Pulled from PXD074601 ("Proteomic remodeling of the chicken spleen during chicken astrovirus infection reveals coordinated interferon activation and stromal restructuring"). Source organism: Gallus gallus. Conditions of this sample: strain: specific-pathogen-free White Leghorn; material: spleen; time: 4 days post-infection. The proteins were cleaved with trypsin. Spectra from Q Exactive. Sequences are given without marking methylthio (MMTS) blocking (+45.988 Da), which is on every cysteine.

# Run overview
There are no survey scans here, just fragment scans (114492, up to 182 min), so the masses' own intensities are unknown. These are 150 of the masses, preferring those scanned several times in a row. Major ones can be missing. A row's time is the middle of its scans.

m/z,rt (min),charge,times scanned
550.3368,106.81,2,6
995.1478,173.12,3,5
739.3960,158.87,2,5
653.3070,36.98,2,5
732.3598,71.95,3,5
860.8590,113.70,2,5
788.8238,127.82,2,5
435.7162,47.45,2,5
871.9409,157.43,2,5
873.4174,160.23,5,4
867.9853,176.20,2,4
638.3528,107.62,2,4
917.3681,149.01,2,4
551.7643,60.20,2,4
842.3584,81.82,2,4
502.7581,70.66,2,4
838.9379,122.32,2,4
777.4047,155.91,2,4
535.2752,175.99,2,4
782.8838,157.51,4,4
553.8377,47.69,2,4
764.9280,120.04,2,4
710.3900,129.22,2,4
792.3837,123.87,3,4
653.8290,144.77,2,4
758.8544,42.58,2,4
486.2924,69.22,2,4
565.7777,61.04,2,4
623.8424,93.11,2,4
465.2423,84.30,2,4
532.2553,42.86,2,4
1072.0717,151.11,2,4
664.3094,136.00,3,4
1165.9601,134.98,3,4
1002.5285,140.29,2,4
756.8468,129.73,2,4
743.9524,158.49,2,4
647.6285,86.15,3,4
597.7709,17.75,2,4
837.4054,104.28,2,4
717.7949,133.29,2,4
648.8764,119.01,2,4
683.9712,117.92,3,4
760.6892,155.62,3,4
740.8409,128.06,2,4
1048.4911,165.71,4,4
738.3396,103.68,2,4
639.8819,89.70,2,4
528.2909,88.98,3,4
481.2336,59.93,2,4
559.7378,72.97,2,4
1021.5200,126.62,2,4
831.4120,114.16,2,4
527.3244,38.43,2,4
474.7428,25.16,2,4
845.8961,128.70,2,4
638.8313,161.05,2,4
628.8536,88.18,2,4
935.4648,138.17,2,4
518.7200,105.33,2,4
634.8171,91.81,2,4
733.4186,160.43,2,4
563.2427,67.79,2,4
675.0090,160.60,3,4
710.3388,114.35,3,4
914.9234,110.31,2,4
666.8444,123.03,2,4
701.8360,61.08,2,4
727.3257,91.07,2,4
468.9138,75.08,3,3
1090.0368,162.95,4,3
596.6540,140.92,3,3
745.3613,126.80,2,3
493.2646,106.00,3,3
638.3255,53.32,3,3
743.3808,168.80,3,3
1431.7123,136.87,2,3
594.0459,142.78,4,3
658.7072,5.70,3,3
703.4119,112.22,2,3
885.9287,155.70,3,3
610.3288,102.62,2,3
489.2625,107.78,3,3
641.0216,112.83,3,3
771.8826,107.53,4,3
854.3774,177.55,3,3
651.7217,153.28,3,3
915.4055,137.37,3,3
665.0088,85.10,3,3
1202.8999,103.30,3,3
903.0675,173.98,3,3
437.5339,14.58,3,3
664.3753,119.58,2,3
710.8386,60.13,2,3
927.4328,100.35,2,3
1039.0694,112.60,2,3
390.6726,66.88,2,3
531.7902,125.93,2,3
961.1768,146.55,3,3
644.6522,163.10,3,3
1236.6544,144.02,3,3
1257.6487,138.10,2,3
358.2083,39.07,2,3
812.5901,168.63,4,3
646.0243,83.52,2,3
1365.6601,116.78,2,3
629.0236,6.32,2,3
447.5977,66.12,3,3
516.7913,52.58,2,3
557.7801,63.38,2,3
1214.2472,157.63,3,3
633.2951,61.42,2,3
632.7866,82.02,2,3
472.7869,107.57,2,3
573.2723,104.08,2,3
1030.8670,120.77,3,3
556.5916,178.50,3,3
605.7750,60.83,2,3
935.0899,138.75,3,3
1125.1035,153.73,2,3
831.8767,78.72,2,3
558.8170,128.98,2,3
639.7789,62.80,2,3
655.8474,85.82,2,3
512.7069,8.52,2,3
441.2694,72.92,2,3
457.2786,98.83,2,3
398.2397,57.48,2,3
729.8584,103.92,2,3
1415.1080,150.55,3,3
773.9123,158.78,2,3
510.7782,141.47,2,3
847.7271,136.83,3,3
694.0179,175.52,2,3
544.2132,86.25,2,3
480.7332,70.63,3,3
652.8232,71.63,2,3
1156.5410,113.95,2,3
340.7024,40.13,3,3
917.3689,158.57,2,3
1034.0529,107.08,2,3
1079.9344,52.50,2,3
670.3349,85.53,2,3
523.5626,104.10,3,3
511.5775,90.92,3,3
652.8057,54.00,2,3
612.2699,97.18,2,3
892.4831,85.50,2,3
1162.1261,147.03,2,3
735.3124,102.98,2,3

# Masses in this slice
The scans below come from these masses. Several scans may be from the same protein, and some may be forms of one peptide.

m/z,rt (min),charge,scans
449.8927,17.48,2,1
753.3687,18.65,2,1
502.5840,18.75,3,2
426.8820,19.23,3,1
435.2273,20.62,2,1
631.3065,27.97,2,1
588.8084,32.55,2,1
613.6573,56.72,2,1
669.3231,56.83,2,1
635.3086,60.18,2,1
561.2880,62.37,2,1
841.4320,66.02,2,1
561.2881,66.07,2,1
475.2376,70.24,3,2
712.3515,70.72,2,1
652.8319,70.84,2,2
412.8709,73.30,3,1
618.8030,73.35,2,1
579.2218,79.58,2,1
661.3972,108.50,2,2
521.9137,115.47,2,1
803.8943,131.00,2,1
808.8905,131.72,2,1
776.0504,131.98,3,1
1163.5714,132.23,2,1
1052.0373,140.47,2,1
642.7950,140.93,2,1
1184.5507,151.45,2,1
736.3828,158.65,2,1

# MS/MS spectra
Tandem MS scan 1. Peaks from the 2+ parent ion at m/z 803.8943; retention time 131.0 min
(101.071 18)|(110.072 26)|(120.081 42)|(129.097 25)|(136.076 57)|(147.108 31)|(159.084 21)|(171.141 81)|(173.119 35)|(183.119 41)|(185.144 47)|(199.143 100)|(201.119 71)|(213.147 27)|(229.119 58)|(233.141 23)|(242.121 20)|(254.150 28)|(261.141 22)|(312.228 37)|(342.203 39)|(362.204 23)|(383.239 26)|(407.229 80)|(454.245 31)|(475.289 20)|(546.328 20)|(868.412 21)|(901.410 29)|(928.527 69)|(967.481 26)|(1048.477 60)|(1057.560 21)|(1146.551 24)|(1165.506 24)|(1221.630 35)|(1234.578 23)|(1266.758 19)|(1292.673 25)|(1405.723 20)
Peptide call: ISATSVFFESMPYK
Estimated confidence: fairly high, 90%
Assignments: imm F (120.081), imm Y (136.076), b3-H2O (254.150), y3 (407.229), y7 (901.410), y8 (1048.477), y10 (1234.578)

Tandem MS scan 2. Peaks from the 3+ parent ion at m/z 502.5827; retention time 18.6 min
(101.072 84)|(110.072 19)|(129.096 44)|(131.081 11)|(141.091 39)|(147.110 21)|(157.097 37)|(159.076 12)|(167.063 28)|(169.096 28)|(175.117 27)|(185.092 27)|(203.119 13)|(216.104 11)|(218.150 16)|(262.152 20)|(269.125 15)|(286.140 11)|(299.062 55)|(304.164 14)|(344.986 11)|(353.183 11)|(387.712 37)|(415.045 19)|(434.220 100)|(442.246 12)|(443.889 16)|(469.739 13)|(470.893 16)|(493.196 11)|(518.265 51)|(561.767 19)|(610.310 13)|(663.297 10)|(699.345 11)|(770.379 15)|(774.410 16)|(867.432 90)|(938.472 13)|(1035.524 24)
Peptide call: ASQPSPAPAEQHGTK
Estimated confidence: high, 99%
Assignments: imm Q (101.072), imm H (110.072), a2 (131.081), y1 (147.110), PS-CO internal (157.097), b2 (159.076), PA internal (169.096), PS internal (185.092), b3-H2O (269.125), PSPA internal (353.183), y8²⁺ (434.220), y4 (442.246), y9²⁺ (469.739), y10²⁺ (518.265), y12²⁺ (610.310), y6 (699.345), y7 (770.379), y8 (867.432), y9 (938.472), y10 (1035.524)

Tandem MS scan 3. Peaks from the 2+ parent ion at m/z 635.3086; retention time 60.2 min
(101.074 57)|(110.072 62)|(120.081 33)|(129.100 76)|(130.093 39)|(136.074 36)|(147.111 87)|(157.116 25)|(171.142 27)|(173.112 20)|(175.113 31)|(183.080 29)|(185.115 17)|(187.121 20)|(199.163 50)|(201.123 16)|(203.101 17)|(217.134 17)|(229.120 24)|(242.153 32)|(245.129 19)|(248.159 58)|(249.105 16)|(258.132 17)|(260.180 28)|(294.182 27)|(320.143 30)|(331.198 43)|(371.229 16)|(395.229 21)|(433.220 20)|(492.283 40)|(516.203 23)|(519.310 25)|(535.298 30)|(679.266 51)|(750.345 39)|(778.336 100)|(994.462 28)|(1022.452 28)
Peptide call: DREDYVPFTK
Estimated confidence: high, 99%
Assignments: imm F (120.081), imm Y (136.074), y1 (147.111), y2 (248.159), y3 (395.229), y4 (492.283), b4 (516.203), b5 (679.266), a6 (750.345), b6 (778.336), a8 (994.462), b8 (1022.452)

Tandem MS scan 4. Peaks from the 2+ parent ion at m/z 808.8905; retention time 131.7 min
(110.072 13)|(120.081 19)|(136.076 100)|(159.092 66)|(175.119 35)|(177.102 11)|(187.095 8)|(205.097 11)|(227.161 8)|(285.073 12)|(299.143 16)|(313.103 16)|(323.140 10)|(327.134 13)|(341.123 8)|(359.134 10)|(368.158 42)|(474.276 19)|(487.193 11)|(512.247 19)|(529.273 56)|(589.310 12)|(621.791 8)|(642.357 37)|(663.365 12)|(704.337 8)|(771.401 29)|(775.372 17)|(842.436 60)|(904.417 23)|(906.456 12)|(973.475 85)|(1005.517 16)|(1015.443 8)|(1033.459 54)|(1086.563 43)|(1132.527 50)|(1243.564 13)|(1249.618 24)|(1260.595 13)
Peptide call: GFYYLMAELPQER
Estimated confidence: high, 99%
Assignments: imm F (120.081), imm Y (136.076), y1 (175.119), a2 (177.102), b2 (205.097), YY internal (327.134), b3 (368.158), y4-NH3 (512.247), y4 (529.273), y5 (642.357), y6 (771.401), y7 (842.436), y8 (973.475), y9 (1086.563), y10 (1249.618)

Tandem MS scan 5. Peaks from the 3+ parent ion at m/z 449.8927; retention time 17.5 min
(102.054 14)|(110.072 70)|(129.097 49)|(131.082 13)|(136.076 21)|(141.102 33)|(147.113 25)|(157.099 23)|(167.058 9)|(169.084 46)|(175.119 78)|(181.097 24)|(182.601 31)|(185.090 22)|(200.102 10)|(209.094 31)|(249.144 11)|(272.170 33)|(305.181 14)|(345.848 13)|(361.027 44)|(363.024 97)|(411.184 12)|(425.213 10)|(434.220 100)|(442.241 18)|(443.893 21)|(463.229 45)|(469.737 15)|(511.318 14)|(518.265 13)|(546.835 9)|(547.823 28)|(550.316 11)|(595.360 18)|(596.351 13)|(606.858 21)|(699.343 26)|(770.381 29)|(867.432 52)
Compared with scan 2, the neutral mass is about 158.07 Da lighter. Shared peaks include scan 2's y1, y4, y6, y7, y8, y8²⁺, y9²⁺ and y10²⁺.
Peptide call: QPSPAPAEQHGTK
Estimated confidence: high, 99%
Assignments: imm E (102.054), imm H (110.072), y1 (147.113), b2-NH3 (209.094), y3 (305.181), y10³⁺ (345.848), y4-NH3 (425.213), y8²⁺ (434.220), y4 (442.241), precursor-H2O³⁺ (443.893), b5-H2O (463.229), y9²⁺ (469.737), y10²⁺ (518.265), y6 (699.343), y7 (770.381), y8 (867.432)

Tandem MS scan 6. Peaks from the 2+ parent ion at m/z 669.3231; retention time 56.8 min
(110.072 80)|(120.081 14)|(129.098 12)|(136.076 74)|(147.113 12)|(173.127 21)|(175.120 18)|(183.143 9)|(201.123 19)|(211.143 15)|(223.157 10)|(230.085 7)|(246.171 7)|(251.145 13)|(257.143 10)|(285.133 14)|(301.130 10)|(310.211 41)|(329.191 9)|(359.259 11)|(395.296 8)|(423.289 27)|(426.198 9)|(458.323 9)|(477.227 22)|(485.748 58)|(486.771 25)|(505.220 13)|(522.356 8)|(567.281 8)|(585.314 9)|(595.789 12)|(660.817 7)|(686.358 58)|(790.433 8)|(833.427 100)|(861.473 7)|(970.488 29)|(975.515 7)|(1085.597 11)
Peptide call: FGYHFTQQGPR
Estimated confidence: high, 99%
Assignments: imm H (110.072), imm F (120.081), imm Y (136.076), y1 (175.120), HF internal (285.133), YH internal (301.130), y3 (329.191), y8-NH3²⁺ (477.227), y8²⁺ (485.748), b4 (505.220), y9²⁺ (567.281), y5 (585.314), y10²⁺ (595.789), precursor-NH3²⁺ (660.817), y6 (686.358), y7 (833.427), y8 (970.488)

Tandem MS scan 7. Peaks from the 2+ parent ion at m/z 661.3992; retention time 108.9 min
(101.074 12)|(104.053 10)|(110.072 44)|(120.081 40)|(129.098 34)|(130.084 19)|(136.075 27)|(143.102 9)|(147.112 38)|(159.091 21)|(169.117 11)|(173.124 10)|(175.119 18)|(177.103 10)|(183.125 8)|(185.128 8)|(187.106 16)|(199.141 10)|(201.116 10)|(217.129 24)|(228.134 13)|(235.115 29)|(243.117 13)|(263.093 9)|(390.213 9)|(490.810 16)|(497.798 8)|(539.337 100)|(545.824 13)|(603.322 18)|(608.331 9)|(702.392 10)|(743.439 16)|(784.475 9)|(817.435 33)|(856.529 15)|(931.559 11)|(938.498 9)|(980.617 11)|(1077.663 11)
Peptide call: MIPPVQVSPLIK
Estimated confidence: fairly high, 90%
Assignments: imm M (104.053), y1-NH3 (130.084), y1 (147.112), y9²⁺ (490.810), y10²⁺ (539.337), y9 (980.617), y10 (1077.663)

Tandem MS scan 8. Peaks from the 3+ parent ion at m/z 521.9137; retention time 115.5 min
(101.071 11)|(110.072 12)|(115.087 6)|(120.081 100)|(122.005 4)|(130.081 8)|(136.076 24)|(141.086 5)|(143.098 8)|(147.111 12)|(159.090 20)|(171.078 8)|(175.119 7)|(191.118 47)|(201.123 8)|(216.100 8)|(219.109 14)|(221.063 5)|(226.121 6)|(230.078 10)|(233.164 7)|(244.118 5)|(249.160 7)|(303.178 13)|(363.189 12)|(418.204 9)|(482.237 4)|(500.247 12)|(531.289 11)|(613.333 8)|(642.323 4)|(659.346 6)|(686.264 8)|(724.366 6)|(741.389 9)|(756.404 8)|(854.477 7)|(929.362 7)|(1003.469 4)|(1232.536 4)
Peptide call: AFLDNCLQLHSEK
Estimated confidence: high, 99%
Assignments: imm Q (101.071), imm H (110.072), imm F (120.081), y1 (147.111), a2 (191.118), b2 (219.109), DN internal (230.078), y3 (363.189), y4-H2O (482.237), y4 (500.247), y5 (613.333), y6-NH3 (724.366), y6 (741.389), y7 (854.477), y8 (1003.469), y10 (1232.536)

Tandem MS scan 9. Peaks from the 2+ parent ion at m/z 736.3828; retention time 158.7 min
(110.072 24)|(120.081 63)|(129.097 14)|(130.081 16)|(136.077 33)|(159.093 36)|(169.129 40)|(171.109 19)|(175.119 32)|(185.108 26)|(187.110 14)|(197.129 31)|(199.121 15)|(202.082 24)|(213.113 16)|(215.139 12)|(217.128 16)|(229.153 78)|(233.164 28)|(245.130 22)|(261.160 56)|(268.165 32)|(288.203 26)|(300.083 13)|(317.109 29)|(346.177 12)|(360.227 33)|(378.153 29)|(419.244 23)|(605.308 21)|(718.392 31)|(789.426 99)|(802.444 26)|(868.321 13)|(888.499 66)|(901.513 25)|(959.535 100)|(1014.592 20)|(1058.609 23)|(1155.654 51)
Peptide call: SNDPVAVALADMLR
Estimated confidence: high, 99%
Assignments: y1 (175.119), PV internal (197.129), b2 (202.082), ML internal (245.130), PVA internal (268.165), y2 (288.203), b3-NH3 (300.083), b3 (317.109), y3 (419.244), y5 (605.308), y6 (718.392), y7 (789.426), y8 (888.499), y9 (959.535), y10 (1058.609), y11 (1155.654)
Likely co-fragmented peptide: TPFLLVGTQIDLR/2 at m/z 736.93, with b3 (346.177), y7 (802.444), y8 (901.513), y9 (1014.592)

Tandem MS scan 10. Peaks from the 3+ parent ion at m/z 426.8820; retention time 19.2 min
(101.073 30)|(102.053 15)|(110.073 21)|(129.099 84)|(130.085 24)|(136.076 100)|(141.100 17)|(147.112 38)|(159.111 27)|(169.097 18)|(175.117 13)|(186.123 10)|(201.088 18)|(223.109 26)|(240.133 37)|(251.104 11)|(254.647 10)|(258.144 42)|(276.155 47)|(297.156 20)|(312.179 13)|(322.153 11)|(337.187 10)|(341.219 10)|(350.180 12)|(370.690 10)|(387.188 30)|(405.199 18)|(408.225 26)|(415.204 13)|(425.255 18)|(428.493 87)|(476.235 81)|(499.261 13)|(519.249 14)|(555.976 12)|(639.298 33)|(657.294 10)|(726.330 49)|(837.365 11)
Peptide call: QKPAQSYAEEK
Estimated confidence: high, 99%
Assignments: y1-NH3 (130.085), imm Y (136.076), y1 (147.112), b3-NH3²⁺ (169.097), AE internal (201.088), SY-CO internal (223.109), b2-NH3 (240.133), SY internal (251.104), y2-H2O (258.144), y2 (276.155), PAQ internal (297.156), b3-NH3 (337.187), y3-H2O (387.188), y3 (405.199), b4-NH3 (408.225), b4 (425.255), y4 (476.235), y5 (639.298), y6 (726.330), y7-NH3 (837.365)

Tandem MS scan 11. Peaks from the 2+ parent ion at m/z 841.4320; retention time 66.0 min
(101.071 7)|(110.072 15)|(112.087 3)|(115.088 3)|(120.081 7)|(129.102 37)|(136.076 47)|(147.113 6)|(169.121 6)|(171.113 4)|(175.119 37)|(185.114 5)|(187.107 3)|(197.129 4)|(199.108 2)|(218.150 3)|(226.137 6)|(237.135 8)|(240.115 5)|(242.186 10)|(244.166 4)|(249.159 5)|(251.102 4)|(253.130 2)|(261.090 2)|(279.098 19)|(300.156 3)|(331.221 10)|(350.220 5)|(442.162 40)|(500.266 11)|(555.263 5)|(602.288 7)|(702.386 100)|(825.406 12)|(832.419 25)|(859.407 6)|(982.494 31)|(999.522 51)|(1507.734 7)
Peptide call: YDYLKPIAEEERR
Estimated confidence: fairly high, 90%
Assignments: imm R-NH3 (112.087), imm Y (136.076), y1 (175.119), LK internal (242.186), a2 (251.102), b2-H2O (261.090), b2 (279.098), y2 (331.221), b3 (442.162), y8²⁺ (500.266), y11²⁺ (702.386), precursor-H2O²⁺ (832.419), y8-NH3 (982.494), y8 (999.522), b12 (1507.734)

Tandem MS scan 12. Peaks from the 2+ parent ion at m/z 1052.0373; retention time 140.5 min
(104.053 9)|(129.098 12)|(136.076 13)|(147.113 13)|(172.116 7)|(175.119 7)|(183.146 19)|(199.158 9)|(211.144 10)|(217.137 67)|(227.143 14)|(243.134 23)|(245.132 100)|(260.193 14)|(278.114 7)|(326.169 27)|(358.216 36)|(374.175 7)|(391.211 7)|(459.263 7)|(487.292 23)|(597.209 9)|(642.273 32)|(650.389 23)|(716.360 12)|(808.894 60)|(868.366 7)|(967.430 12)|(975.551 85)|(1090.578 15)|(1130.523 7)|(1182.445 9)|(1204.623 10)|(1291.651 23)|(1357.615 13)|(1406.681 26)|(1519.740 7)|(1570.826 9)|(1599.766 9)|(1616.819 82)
Peptide call: MLLEPLDSNDPEVYNIIK
Estimated confidence: high, 99%
Assignments: imm M (104.053), imm Y (136.076), y1 (147.113), PL internal (211.144), a2 (217.137), LE internal (243.134), b2 (245.132), YN internal (278.114), PLD internal (326.169), b3 (358.216), PLDSND internal (642.273), y5 (650.389), PEVYNI internal (716.360), y8 (975.551), y9 (1090.578), y10 (1204.623), y11 (1291.651), y12 (1406.681), y14 (1616.819)

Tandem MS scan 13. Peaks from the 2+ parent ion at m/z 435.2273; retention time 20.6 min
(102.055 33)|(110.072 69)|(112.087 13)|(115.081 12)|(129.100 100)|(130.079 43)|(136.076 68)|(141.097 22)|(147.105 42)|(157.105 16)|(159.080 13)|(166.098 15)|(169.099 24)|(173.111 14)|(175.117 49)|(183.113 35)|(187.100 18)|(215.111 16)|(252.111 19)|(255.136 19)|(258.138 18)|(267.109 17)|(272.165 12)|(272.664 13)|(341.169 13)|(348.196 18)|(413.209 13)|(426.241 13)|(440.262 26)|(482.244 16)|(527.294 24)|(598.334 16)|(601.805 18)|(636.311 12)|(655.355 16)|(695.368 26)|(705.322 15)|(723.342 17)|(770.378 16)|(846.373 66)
Peptide call: VDAASPGPR
Estimated confidence: fairly high, 90%
Assignments: imm R-NH3 (112.087), y1 (175.117), y4 (426.241), y7 (655.355), y8 (770.378)

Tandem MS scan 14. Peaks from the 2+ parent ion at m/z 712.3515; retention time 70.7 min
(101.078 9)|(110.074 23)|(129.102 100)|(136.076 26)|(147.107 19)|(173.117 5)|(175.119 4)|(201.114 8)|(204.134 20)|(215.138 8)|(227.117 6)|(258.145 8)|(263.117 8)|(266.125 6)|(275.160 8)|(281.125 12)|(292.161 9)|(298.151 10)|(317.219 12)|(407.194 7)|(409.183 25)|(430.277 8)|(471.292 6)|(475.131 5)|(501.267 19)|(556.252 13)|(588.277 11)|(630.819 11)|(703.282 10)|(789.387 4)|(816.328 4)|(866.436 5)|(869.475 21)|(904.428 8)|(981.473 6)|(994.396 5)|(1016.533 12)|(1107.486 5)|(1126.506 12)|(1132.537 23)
Peptide call: YKDLDEDDILGK
Estimated confidence: high, 99%
Assignments: y1-H2O (129.102), imm Y (136.076), y2 (204.134), b2 (292.161), y3 (317.219), b3 (407.194), DEDD internal (475.131), y11²⁺ (630.819), y8 (904.428), b8 (994.396), b9 (1107.486), y10 (1132.537)

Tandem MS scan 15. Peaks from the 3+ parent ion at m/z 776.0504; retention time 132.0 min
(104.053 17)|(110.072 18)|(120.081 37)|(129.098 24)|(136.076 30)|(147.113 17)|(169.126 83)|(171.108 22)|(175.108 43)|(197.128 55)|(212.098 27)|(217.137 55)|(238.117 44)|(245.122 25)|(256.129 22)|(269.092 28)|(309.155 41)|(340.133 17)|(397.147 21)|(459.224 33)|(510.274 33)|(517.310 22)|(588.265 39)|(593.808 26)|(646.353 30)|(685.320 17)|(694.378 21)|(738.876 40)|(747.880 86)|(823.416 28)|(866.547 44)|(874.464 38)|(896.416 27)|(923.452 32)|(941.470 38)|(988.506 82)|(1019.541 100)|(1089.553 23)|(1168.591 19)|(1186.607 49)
Peptide call: MLPVFDEPPNPTNVEETLQR
Estimated confidence: fairly high, 90%
Assignments: imm M (104.053), imm F (120.081), a2 (217.137), PPN internal (309.155), PVFD internal (459.224), y4 (517.310), PVFDE internal (588.265), y10²⁺ (593.808), y5 (646.353), PVFDEP internal (685.320), y13-H2O²⁺ (738.876), y13²⁺ (747.880), y7 (874.464), y8 (988.506), y9 (1089.553), y10-H2O (1168.591), y10 (1186.607)

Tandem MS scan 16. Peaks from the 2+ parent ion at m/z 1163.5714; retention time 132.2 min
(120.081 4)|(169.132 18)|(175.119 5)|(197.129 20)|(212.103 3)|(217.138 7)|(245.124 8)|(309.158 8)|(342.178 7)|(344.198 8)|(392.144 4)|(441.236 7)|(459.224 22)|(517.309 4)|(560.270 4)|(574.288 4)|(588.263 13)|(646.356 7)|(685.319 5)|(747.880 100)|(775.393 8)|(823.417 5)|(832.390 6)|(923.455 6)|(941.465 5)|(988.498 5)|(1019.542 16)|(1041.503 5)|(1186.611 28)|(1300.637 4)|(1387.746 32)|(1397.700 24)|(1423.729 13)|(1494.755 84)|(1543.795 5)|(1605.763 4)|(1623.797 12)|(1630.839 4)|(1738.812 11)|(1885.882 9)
The same neutral mass as scan 15, in a different charge state and at about the same time. The peaks in common include that scan's y4, y5, y8, y10 and y13²⁺.
Peptide call: MLPVFDEPPNPTNVEETLQR
Estimated confidence: high, 99%
Assignments: imm F (120.081), PV-CO internal (169.132), y1 (175.119), PV internal (197.129), PN internal (212.103), a2 (217.138), PPN internal (309.158), b3 (342.178), PVF internal (344.198), FDE internal (392.144), PVFD internal (459.224), y4 (517.309), PVFDE internal (588.263), y5 (646.356), PVFDEP internal (685.319), y13²⁺ (747.880), y6 (775.393), b7 (832.390), y8 (988.498), y18²⁺ (1041.503), y10 (1186.611), y11 (1300.637), y12 (1397.700), y13 (1494.755), y14-H2O (1605.763), y14 (1623.797), y15 (1738.812), y16 (1885.882)

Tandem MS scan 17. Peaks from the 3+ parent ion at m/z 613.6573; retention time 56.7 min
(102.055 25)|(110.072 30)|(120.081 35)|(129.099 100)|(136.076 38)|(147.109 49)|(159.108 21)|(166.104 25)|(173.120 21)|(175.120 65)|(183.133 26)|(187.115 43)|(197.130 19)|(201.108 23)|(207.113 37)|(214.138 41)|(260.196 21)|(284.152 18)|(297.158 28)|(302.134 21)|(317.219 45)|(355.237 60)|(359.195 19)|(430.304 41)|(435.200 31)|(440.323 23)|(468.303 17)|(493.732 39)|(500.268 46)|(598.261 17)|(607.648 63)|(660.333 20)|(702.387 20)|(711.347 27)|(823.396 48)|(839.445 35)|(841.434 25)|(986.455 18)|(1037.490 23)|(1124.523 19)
Peptide call: RYDYLKPIAEEERR selected as M+1
Estimated confidence: fairly high, 90%
Assignments: imm E (102.055), imm Y (136.076), y1 (175.120), b3 (435.200), y8²⁺ (500.268), b4 (598.261), precursor-NH3³⁺ (607.648), y11²⁺ (702.387), b5 (711.347), b6 (839.445), y13²⁺ (841.434)

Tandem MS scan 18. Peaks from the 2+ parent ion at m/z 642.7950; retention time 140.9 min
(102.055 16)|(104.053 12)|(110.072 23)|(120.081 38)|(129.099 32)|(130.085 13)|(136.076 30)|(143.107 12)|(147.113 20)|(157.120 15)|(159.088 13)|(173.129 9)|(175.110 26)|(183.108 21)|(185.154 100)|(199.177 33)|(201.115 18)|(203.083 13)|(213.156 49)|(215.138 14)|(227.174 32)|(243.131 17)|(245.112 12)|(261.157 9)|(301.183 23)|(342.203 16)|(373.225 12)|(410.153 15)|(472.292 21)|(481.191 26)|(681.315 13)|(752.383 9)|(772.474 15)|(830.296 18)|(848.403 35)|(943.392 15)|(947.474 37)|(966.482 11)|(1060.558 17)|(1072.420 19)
Peptide call: VLELCSIACNK
Estimated confidence: high, 99%
Assignments: imm E (102.055), y1-NH3 (130.085), y1 (147.113), b2 (213.156), y2 (261.157), b3 (342.203), y3 (410.153), y4 (481.191), y6 (681.315), y7 (830.296), y8 (943.392), y9 (1072.420)

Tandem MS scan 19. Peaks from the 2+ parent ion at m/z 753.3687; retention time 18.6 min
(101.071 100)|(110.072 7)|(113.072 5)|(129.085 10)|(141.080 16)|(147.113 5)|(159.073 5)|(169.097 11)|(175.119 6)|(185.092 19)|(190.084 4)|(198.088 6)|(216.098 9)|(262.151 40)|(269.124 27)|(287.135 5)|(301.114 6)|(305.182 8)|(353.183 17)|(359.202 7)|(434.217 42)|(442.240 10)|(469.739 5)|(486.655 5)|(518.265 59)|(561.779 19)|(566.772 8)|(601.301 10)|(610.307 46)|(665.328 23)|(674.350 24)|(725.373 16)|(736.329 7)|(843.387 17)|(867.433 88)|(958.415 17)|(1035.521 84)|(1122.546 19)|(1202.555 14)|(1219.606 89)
The same neutral mass as scan 2, at another charge and at about the same time. Shared peaks include scan 2's y1, y4, y8, y8²⁺, y9²⁺, y10, y10²⁺ and y12²⁺.
Peptide call: ASQPSPAPAEQHGTK
Estimated confidence: high, 99%
Assignments: imm Q (101.071), imm H (110.072), y1 (147.113), PA internal (169.097), PS internal (185.092), SQ-H2O internal (198.088), SQ internal (216.098), b3-H2O (269.124), b3 (287.135), y3 (305.182), PSPA internal (353.183), y8²⁺ (434.217), y4 (442.240), y9²⁺ (469.739), y10²⁺ (518.265), y11²⁺ (561.779), y12-H2O²⁺ (601.301), y12²⁺ (610.307), y13-H2O²⁺ (665.328), y8 (867.433), y10 (1035.521), y11 (1122.546), y12 (1219.606)

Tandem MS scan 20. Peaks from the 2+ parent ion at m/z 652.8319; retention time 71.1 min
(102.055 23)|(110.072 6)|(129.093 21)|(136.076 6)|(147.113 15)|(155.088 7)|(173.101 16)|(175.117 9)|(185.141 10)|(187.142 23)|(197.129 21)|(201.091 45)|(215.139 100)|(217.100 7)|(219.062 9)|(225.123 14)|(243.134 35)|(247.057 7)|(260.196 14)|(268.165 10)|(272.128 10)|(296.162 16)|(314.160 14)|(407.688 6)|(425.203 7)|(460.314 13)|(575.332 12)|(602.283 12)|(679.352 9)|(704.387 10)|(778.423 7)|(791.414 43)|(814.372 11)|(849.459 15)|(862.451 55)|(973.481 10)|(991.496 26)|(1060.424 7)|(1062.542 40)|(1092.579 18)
Peptide call: ELAEASEDSILK
Estimated confidence: high, 99%
Assignments: a1 (102.055), y1 (147.113), a2 (215.139), b2-H2O (225.123), b2 (243.134), y2 (260.196), b3-H2O (296.162), b4-H2O (425.203), y4 (460.314), y6 (704.387), y7 (791.414), y8 (862.451), y9-H2O (973.481), y9 (991.496)

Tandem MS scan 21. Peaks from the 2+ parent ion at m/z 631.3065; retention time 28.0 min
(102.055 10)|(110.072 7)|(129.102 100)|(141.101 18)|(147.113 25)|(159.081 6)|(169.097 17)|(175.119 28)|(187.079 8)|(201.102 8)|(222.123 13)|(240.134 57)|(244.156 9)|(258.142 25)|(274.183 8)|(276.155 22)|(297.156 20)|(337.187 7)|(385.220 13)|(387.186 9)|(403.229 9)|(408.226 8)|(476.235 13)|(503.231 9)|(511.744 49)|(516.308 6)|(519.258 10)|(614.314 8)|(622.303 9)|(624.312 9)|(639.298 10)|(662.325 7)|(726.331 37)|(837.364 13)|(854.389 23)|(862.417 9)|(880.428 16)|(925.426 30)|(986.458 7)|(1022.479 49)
Relative to scan 10, this peptide measures about 17.03 Da lighter. Shared peaks include that scan's y1, y2, y4, y5 and y6. Shifted by that mass: that scan's b4 to 408.226.
Peptide call: [Gln->pyro-Glu]-QKPAQSYAEEK
Estimated confidence: high, 99%
Assignments: imm E (102.055), y1-H2O (129.102), PA-CO internal (141.101), y1 (147.113), PA internal (169.097), b2-H2O (222.123), b2 (240.134), y2-H2O (258.142), y2 (276.155), PAQ internal (297.156), b3 (337.187), y3-H2O (387.186), b4 (408.226), y4 (476.235), y9-NH3²⁺ (503.231), y9²⁺ (511.744), b5-NH3 (519.258), precursor-H2O²⁺ (622.303), y5 (639.298), y6 (726.331), y7-NH3 (837.364), y7 (854.389), y8 (925.426), b9 (986.458), y9 (1022.479)

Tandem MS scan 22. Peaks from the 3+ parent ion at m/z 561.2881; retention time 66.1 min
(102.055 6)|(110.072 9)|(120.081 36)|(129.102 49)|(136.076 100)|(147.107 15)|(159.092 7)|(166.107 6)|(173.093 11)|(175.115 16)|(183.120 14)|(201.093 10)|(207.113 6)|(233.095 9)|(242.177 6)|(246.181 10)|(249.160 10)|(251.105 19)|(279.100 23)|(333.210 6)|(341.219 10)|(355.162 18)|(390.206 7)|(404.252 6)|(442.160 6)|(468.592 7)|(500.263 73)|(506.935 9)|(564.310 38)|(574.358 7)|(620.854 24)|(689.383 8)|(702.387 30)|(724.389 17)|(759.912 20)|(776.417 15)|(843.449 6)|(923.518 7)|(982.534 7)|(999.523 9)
The same neutral mass as scan 11, at another charge and at about the same time. Recurring here: scan 11's b2, b3, y8, y8²⁺ and y11²⁺.
Peptide call: YDYLKPIAEEERR
Estimated confidence: fairly high, 90%
Assignments: imm E (102.055), imm Y (136.076), a2 (251.105), b2 (279.100), b3 (442.160), y11³⁺ (468.592), y8²⁺ (500.263), y12³⁺ (506.935), y9²⁺ (564.310), y10²⁺ (620.854), y11²⁺ (702.387), y12²⁺ (759.912), y8 (999.523)

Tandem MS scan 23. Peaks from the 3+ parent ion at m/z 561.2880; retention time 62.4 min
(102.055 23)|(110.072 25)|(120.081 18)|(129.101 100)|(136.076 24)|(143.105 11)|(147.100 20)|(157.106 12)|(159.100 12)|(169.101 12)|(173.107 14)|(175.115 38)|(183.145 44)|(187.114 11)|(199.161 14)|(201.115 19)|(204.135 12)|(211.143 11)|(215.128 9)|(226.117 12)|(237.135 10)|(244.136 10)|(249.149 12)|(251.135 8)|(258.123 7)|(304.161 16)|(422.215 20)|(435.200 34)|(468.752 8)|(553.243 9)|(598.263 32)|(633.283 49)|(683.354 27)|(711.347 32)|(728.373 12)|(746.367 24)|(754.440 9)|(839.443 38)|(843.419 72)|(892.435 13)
Peptide call: RYDYLKPIAEEER
Estimated confidence: high, 99%
Assignments: imm E (102.055), imm Y (136.076), y2 (304.161), y7²⁺ (422.215), b3 (435.200), b7²⁺ (468.752), b4 (598.263), y5 (633.283), a5 (683.354), b5 (711.347), y6 (746.367), b6 (839.443), y7 (843.419)

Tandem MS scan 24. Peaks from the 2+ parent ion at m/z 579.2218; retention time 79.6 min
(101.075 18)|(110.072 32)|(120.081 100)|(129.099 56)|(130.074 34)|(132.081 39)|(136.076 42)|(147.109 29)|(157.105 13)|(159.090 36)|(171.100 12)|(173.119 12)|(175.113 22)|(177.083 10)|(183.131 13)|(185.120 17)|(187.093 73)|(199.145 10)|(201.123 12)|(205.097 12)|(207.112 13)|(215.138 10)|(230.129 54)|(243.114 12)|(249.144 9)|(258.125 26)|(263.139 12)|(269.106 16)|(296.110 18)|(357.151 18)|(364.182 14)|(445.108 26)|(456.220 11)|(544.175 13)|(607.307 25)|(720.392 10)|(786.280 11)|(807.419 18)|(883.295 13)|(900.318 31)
Peptide call: AWNNQVCCK
Estimated confidence: high, 99%
Assignments: imm W (159.090), a2 (230.129), b2 (258.125), y2 (296.110), NNQ internal (357.151), y3 (445.108), NNQV internal (456.220), y4 (544.175), y6 (786.280), y7-NH3 (883.295), y7 (900.318)

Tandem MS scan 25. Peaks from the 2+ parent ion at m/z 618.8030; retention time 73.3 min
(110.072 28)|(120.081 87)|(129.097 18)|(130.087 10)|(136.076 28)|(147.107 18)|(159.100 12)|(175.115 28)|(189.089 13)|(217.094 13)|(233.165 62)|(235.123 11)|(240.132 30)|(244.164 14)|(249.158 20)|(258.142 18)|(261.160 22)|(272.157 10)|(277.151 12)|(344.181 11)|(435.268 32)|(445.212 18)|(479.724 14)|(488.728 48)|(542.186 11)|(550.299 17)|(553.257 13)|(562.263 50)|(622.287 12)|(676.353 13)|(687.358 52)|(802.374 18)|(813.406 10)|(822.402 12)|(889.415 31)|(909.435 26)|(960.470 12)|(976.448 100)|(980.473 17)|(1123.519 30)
Peptide call: IFSSDHDIFR
Estimated confidence: high, 99%
Assignments: imm H (110.072), imm F (120.081), a2 (233.165), b2 (261.160), y5²⁺ (344.181), y3 (435.268), y7²⁺ (445.212), y8-H2O²⁺ (479.724), y8²⁺ (488.728), y4 (550.299), y9-H2O²⁺ (553.257), y9²⁺ (562.263), y5 (687.358), y7 (889.415), y8 (976.448), y9 (1123.519)
Likely co-fragmented peptide: GSLASSIMSGEAK/2 at m/z 619.30, with y6 (622.287), y8 (822.402), y9 (909.435), y10 (980.473)

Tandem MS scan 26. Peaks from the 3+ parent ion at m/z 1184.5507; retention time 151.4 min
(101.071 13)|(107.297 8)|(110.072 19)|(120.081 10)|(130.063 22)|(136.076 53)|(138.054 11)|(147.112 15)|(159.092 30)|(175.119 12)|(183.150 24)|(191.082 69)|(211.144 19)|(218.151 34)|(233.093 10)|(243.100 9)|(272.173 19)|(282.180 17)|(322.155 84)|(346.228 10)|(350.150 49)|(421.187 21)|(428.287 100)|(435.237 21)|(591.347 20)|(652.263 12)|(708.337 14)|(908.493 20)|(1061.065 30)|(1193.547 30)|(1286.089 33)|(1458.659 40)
Peptide call: YWASDLQNSVATQCVQLHGGSGYMWEYPIAK selected as M+3
Estimated confidence: medium, 80%
Assignments: imm Q (101.071), imm H (110.072), imm Y (136.076), y1 (147.112), imm W (159.092), PI-CO internal (183.150), PI internal (211.144), y2 (218.151), PIA internal (282.180), a2 (322.155), b2 (350.150), b3 (421.187), y4 (428.287), y5 (591.347), y23²⁺ (1286.089), y13 (1458.659)

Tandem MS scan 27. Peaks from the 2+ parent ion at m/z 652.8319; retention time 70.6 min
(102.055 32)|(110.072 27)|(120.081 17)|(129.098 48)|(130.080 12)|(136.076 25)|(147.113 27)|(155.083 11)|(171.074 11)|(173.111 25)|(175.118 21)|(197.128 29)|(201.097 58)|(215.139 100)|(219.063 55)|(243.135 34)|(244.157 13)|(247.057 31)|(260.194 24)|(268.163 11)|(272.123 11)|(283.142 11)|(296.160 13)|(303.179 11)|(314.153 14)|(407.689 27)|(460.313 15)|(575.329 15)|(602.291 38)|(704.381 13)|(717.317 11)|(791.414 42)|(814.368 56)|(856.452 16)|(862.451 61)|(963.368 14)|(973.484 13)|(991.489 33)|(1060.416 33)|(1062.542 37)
The same precursor as scan 20. The peaks in common include that scan's b2, y1, y2, y4, y6, y7, y8 and y9.
Peptide call: ELAEASEDSILK
Estimated confidence: high, 99%
Assignments: a1 (102.055), y1 (147.113), a2 (215.139), b2 (243.135), y2 (260.194), AEA internal (272.123), b3-H2O (296.160), y4 (460.313), y5 (575.329), y6 (704.381), y7 (791.414), y8 (862.451), y9-H2O (973.484), y9 (991.489), y10 (1062.542)

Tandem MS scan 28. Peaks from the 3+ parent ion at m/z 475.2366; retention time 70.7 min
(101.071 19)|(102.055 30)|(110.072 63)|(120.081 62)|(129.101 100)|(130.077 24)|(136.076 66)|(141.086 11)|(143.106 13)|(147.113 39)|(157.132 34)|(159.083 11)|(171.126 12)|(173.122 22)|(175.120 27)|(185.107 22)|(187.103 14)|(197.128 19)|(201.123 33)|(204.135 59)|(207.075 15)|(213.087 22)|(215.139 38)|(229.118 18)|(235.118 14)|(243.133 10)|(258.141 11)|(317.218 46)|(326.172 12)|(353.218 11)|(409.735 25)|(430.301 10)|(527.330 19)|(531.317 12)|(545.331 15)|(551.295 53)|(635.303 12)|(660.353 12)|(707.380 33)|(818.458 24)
Peptide call: YKDLDEDDILGK
Estimated confidence: high, 99%
Assignments: imm E (102.055), y1-H2O (129.101), imm Y (136.076), y1 (147.113), y2 (204.135), y3 (317.218), y4 (430.301), y5 (545.331), b5 (635.303), y6 (660.353)

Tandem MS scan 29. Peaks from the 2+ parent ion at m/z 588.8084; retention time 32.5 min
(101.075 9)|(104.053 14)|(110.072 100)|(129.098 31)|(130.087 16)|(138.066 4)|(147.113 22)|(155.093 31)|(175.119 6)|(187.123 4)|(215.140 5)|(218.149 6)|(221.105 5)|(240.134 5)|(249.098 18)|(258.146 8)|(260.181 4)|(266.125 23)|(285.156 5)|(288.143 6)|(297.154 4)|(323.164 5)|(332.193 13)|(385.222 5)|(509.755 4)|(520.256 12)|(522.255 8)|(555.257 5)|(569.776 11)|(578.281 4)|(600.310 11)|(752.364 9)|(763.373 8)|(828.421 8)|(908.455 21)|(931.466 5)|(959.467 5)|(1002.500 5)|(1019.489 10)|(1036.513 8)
Peptide call: RLDSPTASMAK
Estimated confidence: high, 99%
Assignments: imm M (104.053), y1-NH3 (130.087), y1 (147.113), y2 (218.149), b5²⁺ (285.156), b3 (385.222), b8 (828.421), a9 (931.466), b9 (959.467), y10-H2O (1002.500)

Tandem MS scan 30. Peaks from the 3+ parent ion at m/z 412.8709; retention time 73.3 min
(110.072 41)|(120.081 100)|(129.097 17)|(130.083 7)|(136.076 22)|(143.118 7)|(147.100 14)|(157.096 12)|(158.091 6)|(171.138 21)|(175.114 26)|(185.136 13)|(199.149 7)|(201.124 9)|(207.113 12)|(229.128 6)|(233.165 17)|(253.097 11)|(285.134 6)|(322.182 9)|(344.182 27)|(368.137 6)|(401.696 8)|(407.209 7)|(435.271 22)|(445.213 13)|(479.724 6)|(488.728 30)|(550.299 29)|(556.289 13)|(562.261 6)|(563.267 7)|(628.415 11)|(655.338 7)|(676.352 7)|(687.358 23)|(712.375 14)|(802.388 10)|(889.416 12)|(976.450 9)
The same neutral mass as scan 25, in a different charge state and at about the same time. The peaks in common include scan 25's y4, y5, y5²⁺, y7, y7²⁺, y8, y8²⁺ and y9²⁺.
Peptide call: IFSSDHDIFR
Estimated confidence: high, 99%
Assignments: imm H (110.072), imm F (120.081), y1-NH3 (158.091), a2 (233.165), y5²⁺ (344.182), y6²⁺ (401.696), y3 (435.271), y7²⁺ (445.213), y8-H2O²⁺ (479.724), y8²⁺ (488.728), y4 (550.299), y9²⁺ (562.261), y5 (687.358), y6 (802.388), y7 (889.416), y8 (976.450)

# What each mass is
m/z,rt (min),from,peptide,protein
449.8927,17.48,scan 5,QPSPAPAEQHGTK,"Long-chain specific acyl-CoA dehydrogenase, mitochondrial (Q5ZJ93)"
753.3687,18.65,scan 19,ASQPSPAPAEQHGTK,"Long-chain specific acyl-CoA dehydrogenase, mitochondrial (Q5ZJ93)"
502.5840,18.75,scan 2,ASQPSPAPAEQHGTK,"Long-chain specific acyl-CoA dehydrogenase, mitochondrial (Q5ZJ93)"
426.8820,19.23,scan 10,QKPAQSYAEEK,TMOD3
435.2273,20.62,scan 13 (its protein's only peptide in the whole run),VDAASPGPR,BLTP1 (rests on one peptide)
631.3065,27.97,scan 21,[Gln->pyro-Glu]-QKPAQSYAEEK,TMOD3
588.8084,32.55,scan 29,RLDSPTASMAK,"Long-chain specific acyl-CoA dehydrogenase, mitochondrial (Q5ZJ93)"
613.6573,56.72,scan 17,RYDYLKPIAEEERR selected as M+1,rbf
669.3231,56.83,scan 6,FGYHFTQQGPR,TMOD3
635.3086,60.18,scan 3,DREDYVPFTK,TMOD3
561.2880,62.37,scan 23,RYDYLKPIAEEER,rbf
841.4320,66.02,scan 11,YDYLKPIAEEERR,rbf
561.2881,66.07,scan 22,YDYLKPIAEEERR,rbf
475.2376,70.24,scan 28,YKDLDEDDILGK,TMOD3
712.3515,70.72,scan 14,YKDLDEDDILGK,TMOD3
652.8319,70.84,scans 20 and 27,ELAEASEDSILK,rbf
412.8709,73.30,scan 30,IFSSDHDIFR,"Long-chain specific acyl-CoA dehydrogenase, mitochondrial (Q5ZJ93)"
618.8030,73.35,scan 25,IFSSDHDIFR,"Long-chain specific acyl-CoA dehydrogenase, mitochondrial (Q5ZJ93)"
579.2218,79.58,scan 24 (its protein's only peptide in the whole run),AWNNQVCCK,HCFC2 (rests on one peptide)
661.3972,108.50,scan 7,MIPPVQVSPLIK,rbf
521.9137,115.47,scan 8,AFLDNCLQLHSEK,"Long-chain specific acyl-CoA dehydrogenase, mitochondrial (Q5ZJ93)"
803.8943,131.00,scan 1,ISATSVFFESMPYK,SHMT1
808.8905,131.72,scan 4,GFYYLMAELPQER,"Long-chain specific acyl-CoA dehydrogenase, mitochondrial (Q5ZJ93)"
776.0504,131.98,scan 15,MLPVFDEPPNPTNVEETLQR,TMOD3
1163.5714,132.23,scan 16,MLPVFDEPPNPTNVEETLQR,TMOD3
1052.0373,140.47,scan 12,MLLEPLDSNDPEVYNIIK,SHMT1
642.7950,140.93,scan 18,VLELCSIACNK,SHMT1
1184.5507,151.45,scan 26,YWASDLQNSVATQCVQLHGGSGYMWEYPIAK selected as M+3 (uncertain),"Long-chain specific acyl-CoA dehydrogenase, mitochondrial (Q5ZJ93), if the peptide is right"
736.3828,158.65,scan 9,SNDPVAVALADMLR,TMOD3

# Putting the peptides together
- Scans 1, 12 and 18: 3 peptides of Serine hydroxymethyltransferase (SHMT1, A0A8V0YWC0). These scans cover residues 49-66, 188-201 and 404-414 of its 511 residues.
- Scans 2, 4, 5, 8, 19, 25, 29 and 30: 6 peptides of Long-chain specific acyl-CoA dehydrogenase, mitochondrial (RCJMB04_19o8, Q5ZJ93). These scans cover residues 21-35, 53-62, 281-293 and 347-370 of its 431 residues. Scan 26 may belong here too.
- Scans 3, 6, 9, 10, 14, 15, 16, 21 and 28: 6 peptides of Tropomodulin 3 (TMOD3, A0A8V0ZT40). These scans cover residues 12-23, 82-91, 102-112, 173-192, 239-252 and 318-328 of its 368 residues.
- Scans 7, 11, 17, 20, 22, 23 and 27: 5 peptides of ATP synthase F(0) complex subunit e, mitochondrial (rbf, Q9YH14). These scans cover residues 1-12, 29-42 and 60-71 of its 71 residues.